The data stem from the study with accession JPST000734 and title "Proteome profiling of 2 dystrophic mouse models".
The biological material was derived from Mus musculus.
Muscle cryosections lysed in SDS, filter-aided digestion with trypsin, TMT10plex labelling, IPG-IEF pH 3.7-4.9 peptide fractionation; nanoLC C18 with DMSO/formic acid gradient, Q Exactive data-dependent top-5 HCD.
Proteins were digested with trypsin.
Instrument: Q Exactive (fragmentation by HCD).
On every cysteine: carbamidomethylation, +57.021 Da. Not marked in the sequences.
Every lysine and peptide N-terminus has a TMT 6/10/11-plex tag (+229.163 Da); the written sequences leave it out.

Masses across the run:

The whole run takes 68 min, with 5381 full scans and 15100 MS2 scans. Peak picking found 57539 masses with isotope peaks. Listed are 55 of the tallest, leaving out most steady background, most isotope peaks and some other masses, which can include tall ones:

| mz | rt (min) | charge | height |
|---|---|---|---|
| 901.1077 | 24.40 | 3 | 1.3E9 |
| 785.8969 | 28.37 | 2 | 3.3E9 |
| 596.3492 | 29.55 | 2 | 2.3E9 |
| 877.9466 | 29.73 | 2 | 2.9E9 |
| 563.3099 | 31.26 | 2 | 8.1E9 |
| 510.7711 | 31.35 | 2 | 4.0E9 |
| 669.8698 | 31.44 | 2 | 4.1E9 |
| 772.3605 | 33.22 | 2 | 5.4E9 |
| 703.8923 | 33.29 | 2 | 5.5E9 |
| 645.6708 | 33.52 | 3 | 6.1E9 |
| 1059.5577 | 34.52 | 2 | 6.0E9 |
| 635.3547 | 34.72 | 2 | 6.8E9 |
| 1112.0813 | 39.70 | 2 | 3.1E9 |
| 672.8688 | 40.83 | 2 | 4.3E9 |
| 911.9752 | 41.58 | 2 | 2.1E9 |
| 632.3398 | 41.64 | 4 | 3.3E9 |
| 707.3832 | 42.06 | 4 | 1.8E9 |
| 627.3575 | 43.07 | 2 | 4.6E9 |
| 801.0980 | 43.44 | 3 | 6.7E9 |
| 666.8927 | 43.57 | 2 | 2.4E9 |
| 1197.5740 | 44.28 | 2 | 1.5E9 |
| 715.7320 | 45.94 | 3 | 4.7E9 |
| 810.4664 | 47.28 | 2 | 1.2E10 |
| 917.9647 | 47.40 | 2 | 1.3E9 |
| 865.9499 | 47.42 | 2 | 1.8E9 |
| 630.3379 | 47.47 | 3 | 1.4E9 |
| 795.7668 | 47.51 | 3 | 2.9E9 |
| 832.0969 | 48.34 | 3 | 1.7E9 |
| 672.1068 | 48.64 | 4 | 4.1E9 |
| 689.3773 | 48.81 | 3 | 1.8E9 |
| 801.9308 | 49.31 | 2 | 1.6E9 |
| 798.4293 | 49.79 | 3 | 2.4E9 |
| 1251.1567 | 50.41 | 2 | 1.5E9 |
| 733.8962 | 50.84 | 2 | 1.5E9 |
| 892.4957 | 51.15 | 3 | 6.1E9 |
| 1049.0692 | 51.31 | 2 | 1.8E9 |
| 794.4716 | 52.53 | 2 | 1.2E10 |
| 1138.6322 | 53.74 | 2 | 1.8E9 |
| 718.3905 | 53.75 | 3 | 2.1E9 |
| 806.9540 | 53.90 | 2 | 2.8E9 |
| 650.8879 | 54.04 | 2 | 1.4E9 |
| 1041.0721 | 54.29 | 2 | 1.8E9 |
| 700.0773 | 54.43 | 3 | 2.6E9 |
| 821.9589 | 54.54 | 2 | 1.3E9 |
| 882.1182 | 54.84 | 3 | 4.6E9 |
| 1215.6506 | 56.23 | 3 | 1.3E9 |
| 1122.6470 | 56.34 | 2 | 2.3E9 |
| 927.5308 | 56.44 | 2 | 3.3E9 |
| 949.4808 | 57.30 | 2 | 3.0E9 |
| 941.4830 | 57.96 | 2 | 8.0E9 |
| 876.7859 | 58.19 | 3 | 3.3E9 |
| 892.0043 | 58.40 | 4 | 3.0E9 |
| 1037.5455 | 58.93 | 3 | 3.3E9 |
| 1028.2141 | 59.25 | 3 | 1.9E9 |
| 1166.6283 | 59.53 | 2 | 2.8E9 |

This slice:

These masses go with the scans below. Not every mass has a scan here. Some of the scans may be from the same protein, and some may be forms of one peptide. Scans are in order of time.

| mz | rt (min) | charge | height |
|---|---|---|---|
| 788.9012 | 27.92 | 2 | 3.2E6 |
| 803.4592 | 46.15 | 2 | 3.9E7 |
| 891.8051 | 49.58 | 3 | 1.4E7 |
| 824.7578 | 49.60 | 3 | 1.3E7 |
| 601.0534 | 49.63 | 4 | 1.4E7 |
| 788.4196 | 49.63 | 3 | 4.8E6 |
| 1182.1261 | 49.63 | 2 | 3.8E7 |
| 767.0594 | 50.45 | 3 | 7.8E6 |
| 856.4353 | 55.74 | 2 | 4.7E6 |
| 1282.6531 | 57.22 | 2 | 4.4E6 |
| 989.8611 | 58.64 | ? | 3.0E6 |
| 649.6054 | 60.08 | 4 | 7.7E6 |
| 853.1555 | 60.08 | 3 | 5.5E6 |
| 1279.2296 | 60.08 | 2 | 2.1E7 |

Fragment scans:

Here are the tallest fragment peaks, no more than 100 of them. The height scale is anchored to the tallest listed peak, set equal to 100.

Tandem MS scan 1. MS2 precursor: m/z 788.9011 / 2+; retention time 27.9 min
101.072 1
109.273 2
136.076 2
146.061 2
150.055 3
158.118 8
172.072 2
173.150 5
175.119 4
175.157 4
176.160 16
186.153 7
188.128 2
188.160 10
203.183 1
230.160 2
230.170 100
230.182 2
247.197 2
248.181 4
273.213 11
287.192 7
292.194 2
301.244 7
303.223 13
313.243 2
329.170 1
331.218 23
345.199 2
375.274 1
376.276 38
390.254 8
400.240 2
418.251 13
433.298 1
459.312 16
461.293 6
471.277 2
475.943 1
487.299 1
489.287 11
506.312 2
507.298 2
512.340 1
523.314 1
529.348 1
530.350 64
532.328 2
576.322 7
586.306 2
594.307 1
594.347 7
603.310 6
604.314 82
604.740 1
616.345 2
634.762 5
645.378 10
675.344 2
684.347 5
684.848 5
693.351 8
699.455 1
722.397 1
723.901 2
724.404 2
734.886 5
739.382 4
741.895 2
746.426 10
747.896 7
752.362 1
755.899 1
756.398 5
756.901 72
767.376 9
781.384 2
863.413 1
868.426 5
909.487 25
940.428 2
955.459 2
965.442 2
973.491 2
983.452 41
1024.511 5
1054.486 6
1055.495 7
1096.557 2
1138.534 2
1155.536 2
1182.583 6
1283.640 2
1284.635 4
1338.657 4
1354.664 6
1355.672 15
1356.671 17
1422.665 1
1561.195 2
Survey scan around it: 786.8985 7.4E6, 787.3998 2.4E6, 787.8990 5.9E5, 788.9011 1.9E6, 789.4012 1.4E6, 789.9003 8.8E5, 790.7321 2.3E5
Proposed sequence: TSADYTDAM(+15.99)K - secure
Annotated peaks:
Imm-Y 136.076
intact tag 230.170
a1 303.223
b1 331.218
y1 376.276
a2 390.254
b2-H2O 400.240
b2 418.251
y2-CH4SO 459.312
a3 461.293
b3-H2O 471.277
b3 489.287
y2 523.314
y3-CH4SO 530.350
a4 576.322
b4-H2O 586.306
y3 594.347
b4 604.314
y4-CH4SO 645.378
a5 739.382
y5-CH4SO 746.426
precursor-CH4SO++ 756.901
b5 767.376
b6 868.426
y6-CH4SO 909.487
a7 955.459
b7-H2O 965.442
y6 973.491
b7 983.452
y7-CH4SO 1024.511
b8 1054.486
b8 13C 1055.495
y9-CH4SO 1182.583

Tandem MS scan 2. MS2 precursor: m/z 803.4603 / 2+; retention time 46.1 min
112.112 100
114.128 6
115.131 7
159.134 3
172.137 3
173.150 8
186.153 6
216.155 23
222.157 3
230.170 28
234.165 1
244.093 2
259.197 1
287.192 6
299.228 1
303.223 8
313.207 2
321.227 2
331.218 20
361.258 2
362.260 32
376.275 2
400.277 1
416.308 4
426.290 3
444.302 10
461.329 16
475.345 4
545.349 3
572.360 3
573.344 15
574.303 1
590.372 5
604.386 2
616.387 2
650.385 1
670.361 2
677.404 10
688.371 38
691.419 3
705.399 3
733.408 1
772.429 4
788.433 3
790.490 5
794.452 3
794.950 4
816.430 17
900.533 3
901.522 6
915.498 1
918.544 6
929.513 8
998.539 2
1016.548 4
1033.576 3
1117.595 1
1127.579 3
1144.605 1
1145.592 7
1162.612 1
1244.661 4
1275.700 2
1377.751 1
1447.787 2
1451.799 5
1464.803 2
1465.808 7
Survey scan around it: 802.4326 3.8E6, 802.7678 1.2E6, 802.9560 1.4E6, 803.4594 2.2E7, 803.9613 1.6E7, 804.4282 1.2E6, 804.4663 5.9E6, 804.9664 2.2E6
Proposed sequence: TLENLTDP(+15.99)TK - uncertain or TLENLTP(+15.99)DTK - outside chance
The order of two neighbouring residues is in doubt.
Annotated peaks (top candidate):
intact tag 230.170
a1 303.223
b1 331.218
y1 376.275
a2 416.308
b2-H2O 426.290
b2 444.302
a3 545.349
y3-H2O 572.360
b3 573.344
y3 590.372
b4-NH3 670.361
y4-NH3 688.371
y4 705.399
y5-H2O 788.433
precursor-H2O++ 794.452
precursor-NH3++ 794.950
b6 901.522
b7-H2O 998.539
b7 1016.548
y7 1033.576
y8-H2O 1144.605
y8-NH3 1145.592
y8 1162.612
y9 1275.700

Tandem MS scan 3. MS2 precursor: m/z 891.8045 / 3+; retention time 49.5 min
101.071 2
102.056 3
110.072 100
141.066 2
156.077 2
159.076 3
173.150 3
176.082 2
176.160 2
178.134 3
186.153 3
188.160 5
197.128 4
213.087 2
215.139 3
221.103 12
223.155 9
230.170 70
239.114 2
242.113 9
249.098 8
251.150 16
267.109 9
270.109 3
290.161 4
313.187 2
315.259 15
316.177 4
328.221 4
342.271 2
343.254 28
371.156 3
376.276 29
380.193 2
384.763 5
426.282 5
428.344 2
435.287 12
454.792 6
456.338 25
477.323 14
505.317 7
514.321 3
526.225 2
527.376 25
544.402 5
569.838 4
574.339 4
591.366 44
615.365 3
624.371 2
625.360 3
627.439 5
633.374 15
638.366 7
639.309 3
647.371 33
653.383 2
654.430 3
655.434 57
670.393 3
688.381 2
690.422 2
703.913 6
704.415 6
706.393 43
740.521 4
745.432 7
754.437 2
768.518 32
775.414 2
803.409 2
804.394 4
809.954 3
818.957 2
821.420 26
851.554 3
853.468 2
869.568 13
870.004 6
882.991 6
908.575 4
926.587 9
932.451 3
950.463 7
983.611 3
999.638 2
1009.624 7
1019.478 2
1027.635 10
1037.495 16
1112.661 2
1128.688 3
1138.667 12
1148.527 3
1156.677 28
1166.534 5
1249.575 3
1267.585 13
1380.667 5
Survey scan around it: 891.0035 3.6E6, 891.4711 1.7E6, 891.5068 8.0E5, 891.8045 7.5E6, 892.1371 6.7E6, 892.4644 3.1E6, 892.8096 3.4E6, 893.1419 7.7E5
Proposed sequence: ILAQITGTEHLTESEN(+0.98)DNTK - secure
Annotated peaks:
Imm-Q 101.071
Imm-E 102.056
Imm-H 110.072
internal TG-H2O 141.066
internal TG 159.076
internal IT-H2O 197.128
internal IT 215.139
internal HL-CO 223.155
intact tag 230.170
internal EH-CO 239.114
internal EH-H2O 249.098
internal HL 251.150
internal EH 267.109
internal LAQ 313.187
a1 315.259
b1 343.254
y1 376.276
internal EHL 380.193
a2 428.344
b2 456.338
y2 477.323
b3 527.376
y3-NH3 574.339
y3 591.366
a4 627.439
b10-H2O++ 638.366
b10++ 647.371
b4 655.434
y4-H2O 688.381
b11++ 703.913
b11++ 13C 704.415
y4 706.393
a5 740.521
b12-H2O++ 745.432
b12++ 754.437
b5 768.518
y5-H2O 803.409
y5-NH3 804.394
b13-H2O++ 809.954
b13++ 818.957
y5 821.420
b6-H2O 851.554
b14-H2O++ 853.468
b6 869.568
b7-H2O 908.575
b7 926.587
y6-H2O 932.451
y6 950.463
a8 999.638
b8-H2O 1009.624
y7-H2O 1019.478
b8 1027.635
y7 1037.495
a9 1128.688
b9-H2O 1138.667
y8-H2O 1148.527
b9 1156.677
y8 1166.534
y9-H2O 1249.575
y9 1267.585
y10 1380.667

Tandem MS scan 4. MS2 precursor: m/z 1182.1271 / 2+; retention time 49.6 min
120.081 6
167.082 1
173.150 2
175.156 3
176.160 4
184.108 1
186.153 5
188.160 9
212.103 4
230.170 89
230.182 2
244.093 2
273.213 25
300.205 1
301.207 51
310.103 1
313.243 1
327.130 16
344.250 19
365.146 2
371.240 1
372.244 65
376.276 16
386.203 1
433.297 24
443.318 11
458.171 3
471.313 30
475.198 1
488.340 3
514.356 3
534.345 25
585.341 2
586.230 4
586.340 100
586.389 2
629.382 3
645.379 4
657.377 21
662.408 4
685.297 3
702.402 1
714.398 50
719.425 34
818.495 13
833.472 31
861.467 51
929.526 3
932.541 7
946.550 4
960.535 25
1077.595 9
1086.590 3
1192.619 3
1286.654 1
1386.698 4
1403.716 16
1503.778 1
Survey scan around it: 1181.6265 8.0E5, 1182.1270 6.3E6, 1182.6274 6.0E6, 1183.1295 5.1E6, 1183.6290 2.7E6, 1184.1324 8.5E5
Proposed sequence: AAVDAGFVPNDMQVGQTGK - secure
Annotated peaks:
Imm-F 120.081
internal PN-CO 184.108
internal PN 212.103
intact tag 230.170
internal DAG 244.093
a1 273.213
b1 301.207
internal PND 327.130
a2 344.250
b2 372.244
y1 376.276
internal VGQT 386.203
y2 433.297
a3 443.318
internal PNDM 458.171
b3 471.313
y3 534.345
internal PNDMQ 586.230
b4 586.340
a5 629.382
y4-NH3 645.379
b5 657.377
y4 662.408
internal PNDMQV 685.297
y5-NH3 702.402
b6 714.398
y5 719.425
y6 818.495
a7 833.472
b7 861.467
y7-NH3 929.526
a8 932.541
y7 946.550
b8 960.535
y8 1077.595
y9 1192.619
b11 1286.654
y11-NH3 1386.698
y11 1403.716

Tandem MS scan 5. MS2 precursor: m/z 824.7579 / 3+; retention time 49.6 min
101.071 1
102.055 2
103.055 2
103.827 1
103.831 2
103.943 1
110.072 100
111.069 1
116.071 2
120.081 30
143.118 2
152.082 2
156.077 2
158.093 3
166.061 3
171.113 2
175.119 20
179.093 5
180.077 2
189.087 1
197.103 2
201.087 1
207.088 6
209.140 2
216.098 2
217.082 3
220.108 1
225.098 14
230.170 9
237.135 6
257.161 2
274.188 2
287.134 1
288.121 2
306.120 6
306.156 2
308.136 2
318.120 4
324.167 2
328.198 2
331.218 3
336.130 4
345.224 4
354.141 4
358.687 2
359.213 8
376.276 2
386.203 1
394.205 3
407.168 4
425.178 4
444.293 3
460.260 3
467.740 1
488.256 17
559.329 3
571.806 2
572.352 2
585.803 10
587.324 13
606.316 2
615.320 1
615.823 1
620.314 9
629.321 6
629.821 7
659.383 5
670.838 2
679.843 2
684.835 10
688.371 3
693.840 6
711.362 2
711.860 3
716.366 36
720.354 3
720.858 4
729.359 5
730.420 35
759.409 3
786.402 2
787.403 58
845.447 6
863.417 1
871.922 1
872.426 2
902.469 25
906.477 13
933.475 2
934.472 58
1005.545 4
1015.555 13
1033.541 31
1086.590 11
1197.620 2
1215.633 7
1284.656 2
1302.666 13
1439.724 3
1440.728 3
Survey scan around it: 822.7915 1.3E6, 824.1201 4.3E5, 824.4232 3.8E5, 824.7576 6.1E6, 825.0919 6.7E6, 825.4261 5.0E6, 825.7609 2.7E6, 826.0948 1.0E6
Proposed sequence: EEVEAFVHSEALGDASQVAVR - secure
Annotated peaks:
Imm-Q 101.071
Imm-E 102.055
Imm-H 110.072
Imm-F 120.081
internal LG-CO 143.118
y1-NH3 158.093
internal LG 171.113
y1 175.119
internal SE-CO 189.087
internal HS-CO 197.103
internal EA 201.087
internal HS-H2O 207.088
internal VH-CO 209.140
internal SQ 216.098
internal SE 217.082
internal HS 225.098
intact tag 230.170
internal VH 237.135
y2-NH3 257.161
y2 274.188
internal ASQ 287.134
internal SEA 288.121
internal VHS-H2O 306.156
internal VHS 324.167
y3-NH3 328.198
a1 331.218
internal HSE-H2O 336.130
y3 345.224
internal HSE 354.141
b1 359.213
internal ASQV 386.203
internal HSEA 425.178
y4 444.293
a2 460.260
b2 488.256
a3 559.329
y5 572.352
b8++ 585.803
b3 587.324
b9-H2O++ 620.314
b9++ 629.321
b9++ 13C 629.821
y6 659.383
b10-H2O++ 684.835
a4 688.371
b10++ 693.840
y14-H2O++ 711.362
y14-H2O++ 13C 711.860
b4 716.366
b11++ 729.359
y7 730.420
a5 759.409
b5 787.403
y8 845.447
b14++ 871.922
b14++ 13C 872.426
y9 902.469
a6 906.477
b6 934.472
a7 1005.545
y10 1015.555
b7 1033.541
y11 1086.590
y12-H2O 1197.620
y12 1215.633
y13-H2O 1284.656
y13 1302.666
y14 1439.724
y14 13C 1440.728

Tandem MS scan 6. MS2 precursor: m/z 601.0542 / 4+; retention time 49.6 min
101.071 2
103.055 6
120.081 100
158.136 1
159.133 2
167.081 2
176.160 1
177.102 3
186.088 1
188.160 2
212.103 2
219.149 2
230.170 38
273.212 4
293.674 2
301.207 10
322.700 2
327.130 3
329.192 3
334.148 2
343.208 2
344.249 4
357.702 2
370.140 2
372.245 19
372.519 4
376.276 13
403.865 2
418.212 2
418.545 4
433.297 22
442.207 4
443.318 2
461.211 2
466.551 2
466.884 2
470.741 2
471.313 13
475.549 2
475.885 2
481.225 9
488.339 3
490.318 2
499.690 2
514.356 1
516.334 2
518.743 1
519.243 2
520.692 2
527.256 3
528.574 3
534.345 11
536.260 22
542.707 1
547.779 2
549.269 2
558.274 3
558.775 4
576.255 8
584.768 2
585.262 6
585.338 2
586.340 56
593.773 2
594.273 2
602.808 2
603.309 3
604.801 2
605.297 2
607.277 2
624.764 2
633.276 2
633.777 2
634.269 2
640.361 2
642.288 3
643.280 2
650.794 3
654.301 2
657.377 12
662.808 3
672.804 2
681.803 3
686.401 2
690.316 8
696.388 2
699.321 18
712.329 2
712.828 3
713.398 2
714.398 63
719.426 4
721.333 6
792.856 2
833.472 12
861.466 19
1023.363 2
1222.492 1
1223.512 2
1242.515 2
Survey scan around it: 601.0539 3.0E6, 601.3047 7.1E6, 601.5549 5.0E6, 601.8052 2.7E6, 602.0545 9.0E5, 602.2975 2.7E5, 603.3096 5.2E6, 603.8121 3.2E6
Against scan 4, the neutral mass is about 37.95 Da heavier. The peaks in common include that scan's b4, b5, b6, b7, y1, y2, y3 and y5.
Proposed sequence: AAVDAGFVPNDMQVGQTGK plus a calcium ion in place of two protons (+37.947 Da), site not determined - probable
Annotated peaks:
Imm-Q 101.071
Imm-F 120.081
internal GQ 186.088
internal PN 212.103
intact tag 230.170
a1 273.212
b1 301.207
y4-H2O++ 322.700
a2 344.249
b2 372.245
y1 376.276
y2 433.297
a3 443.318
b3 471.313
y3-H2O 516.334
y3 534.345
b4 586.340
y9-NH3++ 607.277
b5 657.377
y10++ 672.804
a6 686.401
b6-H2O 696.388
y11-H2O++ 712.329
y11-NH3++ 712.828
b6 714.398
y5 719.426
y11++ 721.333
a7 833.472
b7 861.466

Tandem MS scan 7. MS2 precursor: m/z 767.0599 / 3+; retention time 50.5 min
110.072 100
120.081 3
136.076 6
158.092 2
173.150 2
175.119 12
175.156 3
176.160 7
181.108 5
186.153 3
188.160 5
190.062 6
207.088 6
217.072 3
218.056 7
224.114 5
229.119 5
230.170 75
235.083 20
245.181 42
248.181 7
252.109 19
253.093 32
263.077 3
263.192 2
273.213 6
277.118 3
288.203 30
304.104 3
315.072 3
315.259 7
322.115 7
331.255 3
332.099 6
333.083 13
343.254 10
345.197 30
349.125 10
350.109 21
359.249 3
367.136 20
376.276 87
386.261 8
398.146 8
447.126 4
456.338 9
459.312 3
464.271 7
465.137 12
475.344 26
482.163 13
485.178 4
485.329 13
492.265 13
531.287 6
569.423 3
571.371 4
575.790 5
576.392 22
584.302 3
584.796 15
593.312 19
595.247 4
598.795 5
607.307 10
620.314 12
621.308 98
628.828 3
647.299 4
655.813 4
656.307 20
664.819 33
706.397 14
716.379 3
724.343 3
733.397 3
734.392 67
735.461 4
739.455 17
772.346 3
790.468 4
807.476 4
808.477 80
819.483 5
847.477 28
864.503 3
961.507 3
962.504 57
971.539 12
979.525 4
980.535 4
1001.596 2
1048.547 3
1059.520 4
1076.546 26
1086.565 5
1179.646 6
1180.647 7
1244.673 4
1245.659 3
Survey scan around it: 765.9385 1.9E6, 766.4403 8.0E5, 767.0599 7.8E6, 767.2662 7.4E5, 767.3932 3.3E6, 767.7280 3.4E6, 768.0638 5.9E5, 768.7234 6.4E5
Proposed sequence: DFEIIDNHDYS(-18.01)YTVK - probable
Annotated peaks:
Imm-H 110.072
Imm-F 120.081
Imm-Y 136.076
internal NH-CO 224.114
internal ID 229.119
intact tag 230.170
internal NH 252.109
internal HD 253.093
internal FE 277.118
b1 345.197
y1-NH3 359.249
internal DNH 367.136
y1 376.276
a2 464.271
y2 475.344
internal DNHD 482.163
internal HDYS(-18.01) 485.178
b2 492.265
y3 576.392
a3 593.312
b8-NH3++ 598.795
b8++ 607.307
b3 621.308
b9-H2O++ 655.813
b9-NH3++ 656.307
b9++ 664.819
a4 706.397
b4-H2O 716.379
b4 734.392
y4 739.455
b11-NH3++ 772.346
y5-H2O 790.468
y5 808.477
a5 819.483
b5 847.477
b6 962.504
y6 971.539
a7 1048.547
b7-NH3 1059.520
b7 1076.546
y7 1086.565

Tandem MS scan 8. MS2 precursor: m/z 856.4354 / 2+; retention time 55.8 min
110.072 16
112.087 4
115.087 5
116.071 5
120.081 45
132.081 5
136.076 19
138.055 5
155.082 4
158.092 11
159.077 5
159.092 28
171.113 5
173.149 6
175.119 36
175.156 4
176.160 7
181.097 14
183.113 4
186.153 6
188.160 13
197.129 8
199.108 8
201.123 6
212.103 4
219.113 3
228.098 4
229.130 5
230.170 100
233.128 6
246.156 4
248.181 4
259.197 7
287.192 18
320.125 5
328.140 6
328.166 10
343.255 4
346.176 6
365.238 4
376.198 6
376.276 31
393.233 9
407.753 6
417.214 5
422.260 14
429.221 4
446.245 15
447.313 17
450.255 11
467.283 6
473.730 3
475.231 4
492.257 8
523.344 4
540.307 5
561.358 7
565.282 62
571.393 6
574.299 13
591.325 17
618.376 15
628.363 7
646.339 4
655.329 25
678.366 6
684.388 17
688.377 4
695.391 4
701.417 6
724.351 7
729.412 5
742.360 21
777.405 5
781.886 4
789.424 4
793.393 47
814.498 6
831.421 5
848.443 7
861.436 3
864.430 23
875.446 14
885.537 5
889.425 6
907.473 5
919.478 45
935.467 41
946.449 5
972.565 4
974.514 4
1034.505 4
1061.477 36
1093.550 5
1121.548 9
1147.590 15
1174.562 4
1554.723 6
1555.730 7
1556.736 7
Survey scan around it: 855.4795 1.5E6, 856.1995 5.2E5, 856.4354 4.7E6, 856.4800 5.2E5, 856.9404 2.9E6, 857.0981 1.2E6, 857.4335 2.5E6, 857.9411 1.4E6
Proposed sequence: GYDLDAAWPTFAR - secure
Annotated peaks:
Imm-R-NH3 112.087
Imm-F 120.081
Imm-Y 136.076
y1-NH3 158.092
Imm-W 159.092
internal PT-CO 171.113
y1 175.119
internal PT-H2O 181.097
internal PT 199.108
internal FA 219.113
y2-NH3 229.130
intact tag 230.170
y2 246.156
a1 259.197
b1 287.192
internal PTF-H2O 328.166
internal PTF 346.176
y3-NH3 376.198
internal PTFA 417.214
a2 422.260
b2 450.255
b3 565.282
y10++ 574.299
y5 591.325
b4 678.366
y6 777.405
b5 793.393
y7-NH3 831.421
y7 848.443
b6 864.430
a7 907.473
y8 919.478
b7 935.467
y9 1034.505
a8 1093.550
b8 1121.548
y10 1147.590

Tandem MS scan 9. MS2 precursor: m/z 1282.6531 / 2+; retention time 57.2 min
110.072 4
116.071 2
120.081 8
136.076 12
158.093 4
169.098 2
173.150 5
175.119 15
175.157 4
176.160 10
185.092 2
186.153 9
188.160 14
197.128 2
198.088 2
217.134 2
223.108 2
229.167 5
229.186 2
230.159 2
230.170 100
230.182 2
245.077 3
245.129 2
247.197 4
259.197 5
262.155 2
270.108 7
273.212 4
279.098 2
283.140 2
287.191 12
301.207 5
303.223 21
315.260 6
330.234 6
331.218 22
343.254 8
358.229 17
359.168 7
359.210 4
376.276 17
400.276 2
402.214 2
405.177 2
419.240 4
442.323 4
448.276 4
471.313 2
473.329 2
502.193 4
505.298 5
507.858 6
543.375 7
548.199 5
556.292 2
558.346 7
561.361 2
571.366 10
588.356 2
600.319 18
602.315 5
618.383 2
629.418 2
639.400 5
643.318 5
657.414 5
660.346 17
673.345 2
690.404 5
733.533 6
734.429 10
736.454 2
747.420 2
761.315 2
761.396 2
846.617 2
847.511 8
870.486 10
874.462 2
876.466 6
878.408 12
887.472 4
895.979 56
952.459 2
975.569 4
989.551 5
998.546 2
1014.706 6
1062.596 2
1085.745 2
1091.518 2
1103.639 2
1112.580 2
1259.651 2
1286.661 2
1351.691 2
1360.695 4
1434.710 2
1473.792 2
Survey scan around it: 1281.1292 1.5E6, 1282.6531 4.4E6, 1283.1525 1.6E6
Proposed sequence: TPGDYDVNITFGGQPIPGSPFR - secure
Annotated peaks:
Imm-F 120.081
Imm-Y 136.076
y1-NH3 158.093
y1 175.119
intact tag 230.170
internal PGD 270.108
internal GQP 283.140
a1 303.223
b1 331.218
a2 400.276
y3-NH3 402.214
y3 419.240
internal PGDYD 548.199
b4 600.319
y6-NH3 643.318
y6 660.346
y8 870.486
b6 878.408
y9 998.546
b8 1091.518
y11 1112.580
y12 1259.651
y13 1360.695
b11-H2O 1434.710
y14 1473.792

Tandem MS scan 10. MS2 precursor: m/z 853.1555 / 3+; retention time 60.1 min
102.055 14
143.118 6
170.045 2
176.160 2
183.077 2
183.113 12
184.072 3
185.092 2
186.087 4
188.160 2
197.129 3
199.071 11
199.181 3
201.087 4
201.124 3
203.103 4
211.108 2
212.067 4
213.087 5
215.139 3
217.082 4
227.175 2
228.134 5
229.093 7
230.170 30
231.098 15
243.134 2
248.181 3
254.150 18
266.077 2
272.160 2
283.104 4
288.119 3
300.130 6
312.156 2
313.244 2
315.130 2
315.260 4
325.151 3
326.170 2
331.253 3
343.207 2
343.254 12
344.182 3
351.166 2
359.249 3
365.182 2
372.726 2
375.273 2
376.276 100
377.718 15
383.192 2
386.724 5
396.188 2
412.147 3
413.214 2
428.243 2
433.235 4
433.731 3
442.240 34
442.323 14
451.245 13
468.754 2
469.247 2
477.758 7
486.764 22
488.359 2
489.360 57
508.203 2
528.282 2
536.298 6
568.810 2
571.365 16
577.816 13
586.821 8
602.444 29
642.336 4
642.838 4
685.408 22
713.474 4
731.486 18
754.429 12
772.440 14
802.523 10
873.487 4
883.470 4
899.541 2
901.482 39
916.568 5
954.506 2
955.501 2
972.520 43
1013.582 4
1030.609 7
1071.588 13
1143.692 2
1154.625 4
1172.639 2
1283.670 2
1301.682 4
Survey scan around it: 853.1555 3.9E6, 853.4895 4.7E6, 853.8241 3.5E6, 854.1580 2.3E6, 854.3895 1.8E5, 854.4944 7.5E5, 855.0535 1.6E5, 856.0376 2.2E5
Proposed sequence: IVENSEAVTEILNNAELLK - secure
Annotated peaks:
Imm-E 102.055
internal EA-H2O 183.077
internal VT-H2O 183.113
internal NA 186.087
internal SE-H2O 199.071
internal IL-CO 199.181
internal EA 201.087
internal VT 201.124
internal TE-CO 203.103
internal TE-H2O 213.087
internal EI-CO 215.139
internal SE 217.082
internal IL 227.175
internal LN 228.134
internal NN 229.093
intact tag 230.170
internal TE 231.098
internal EI 243.134
internal AVT-H2O 254.150
internal AVT 272.160
internal SEA 288.119
internal NNA 300.130
internal NAE 315.130
a1 315.260
internal TEI-H2O 326.170
b1 343.254
internal TEI 344.182
y1-NH3 359.249
y1 376.276
internal LNNA 413.214
b2 442.323
y2 489.360
b3 571.365
y3 602.444
b4 685.408
y4-H2O 713.474
y4 731.486
b5-H2O 754.429
b5 772.440
y5 802.523
a6 873.487
b6-H2O 883.470
y6-NH3 899.541
b6 901.482
y6 916.568
b7-H2O 954.506
b7-NH3 955.501
b7 972.520
y7-NH3 1013.582
y7 1030.609
b8 1071.588
y8 1143.692
b9-H2O 1154.625
b9 1172.639
b10-H2O 1283.670
b10 1301.682

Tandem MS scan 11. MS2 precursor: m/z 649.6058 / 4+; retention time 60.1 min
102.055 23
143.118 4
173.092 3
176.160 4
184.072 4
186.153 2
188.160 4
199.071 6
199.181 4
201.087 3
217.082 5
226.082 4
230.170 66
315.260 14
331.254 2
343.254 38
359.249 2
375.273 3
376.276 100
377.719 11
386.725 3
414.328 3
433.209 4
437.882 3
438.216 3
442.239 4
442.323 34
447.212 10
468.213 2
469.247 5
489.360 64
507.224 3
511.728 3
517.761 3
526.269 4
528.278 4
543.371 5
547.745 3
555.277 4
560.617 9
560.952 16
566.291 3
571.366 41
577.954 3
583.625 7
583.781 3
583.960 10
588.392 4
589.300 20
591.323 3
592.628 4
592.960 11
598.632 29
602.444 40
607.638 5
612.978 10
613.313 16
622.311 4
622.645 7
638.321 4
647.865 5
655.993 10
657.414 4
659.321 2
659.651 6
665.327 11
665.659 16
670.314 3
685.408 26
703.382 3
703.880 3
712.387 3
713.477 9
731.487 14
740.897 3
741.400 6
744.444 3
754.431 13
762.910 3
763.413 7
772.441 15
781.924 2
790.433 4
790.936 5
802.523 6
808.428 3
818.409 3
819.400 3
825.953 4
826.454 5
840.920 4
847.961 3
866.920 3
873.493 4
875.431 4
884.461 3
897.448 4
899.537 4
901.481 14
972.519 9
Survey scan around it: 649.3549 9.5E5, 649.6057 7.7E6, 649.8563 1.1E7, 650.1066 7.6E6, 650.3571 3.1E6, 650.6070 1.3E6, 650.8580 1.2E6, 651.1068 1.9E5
Proposed sequence: unknown

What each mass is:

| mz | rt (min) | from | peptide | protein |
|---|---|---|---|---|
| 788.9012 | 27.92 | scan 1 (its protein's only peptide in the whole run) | TSADYTDAM(+15.99)K | Npc1 (rests on one peptide) |
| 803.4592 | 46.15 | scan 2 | TLENLTDP(+15.99)TK (uncertain) | - |
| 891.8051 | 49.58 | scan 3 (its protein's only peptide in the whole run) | ILAQITGTEHLTESEN(+0.98)DNTK | Pdlim5 (rests on one peptide) |
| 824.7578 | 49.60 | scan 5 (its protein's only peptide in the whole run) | EEVEAFVHSEALGDASQVAVR | Carns1 (rests on one peptide) |
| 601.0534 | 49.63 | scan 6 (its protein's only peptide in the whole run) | AAVDAGFVPNDMQVGQTGK with a calcium ion in place of two protons (+37.947 Da) (unlocalised) | Etfa (rests on one peptide) |
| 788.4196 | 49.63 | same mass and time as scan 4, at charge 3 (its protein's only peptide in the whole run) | AAVDAGFVPNDMQVGQTGK | Etfa (rests on one peptide) |
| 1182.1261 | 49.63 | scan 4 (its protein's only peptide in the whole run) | AAVDAGFVPNDMQVGQTGK | Etfa (rests on one peptide) |
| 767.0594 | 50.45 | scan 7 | DFEIIDNHDYS(-18.01)YTVK | Flnc |
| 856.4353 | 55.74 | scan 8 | GYDLDAAWPTFAR | Fyco1 |
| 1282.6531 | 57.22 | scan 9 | TPGDYDVNITFGGQPIPGSPFR | Flnc |
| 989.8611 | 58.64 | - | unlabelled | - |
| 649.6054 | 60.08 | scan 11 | unlabelled | - |
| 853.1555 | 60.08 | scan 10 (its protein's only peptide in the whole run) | IVENSEAVTEILNNAELLK | Psmd5 (rests on one peptide) |
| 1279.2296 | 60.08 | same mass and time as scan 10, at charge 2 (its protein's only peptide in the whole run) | IVENSEAVTEILNNAELLK | Psmd5 (rests on one peptide) |

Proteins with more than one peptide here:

- Scans 7 and 9: 2 peptides of Filamin-C (Flnc, Q8VHX6). These scans cover residues 918-932 and 1414-1435 of its 2726 residues.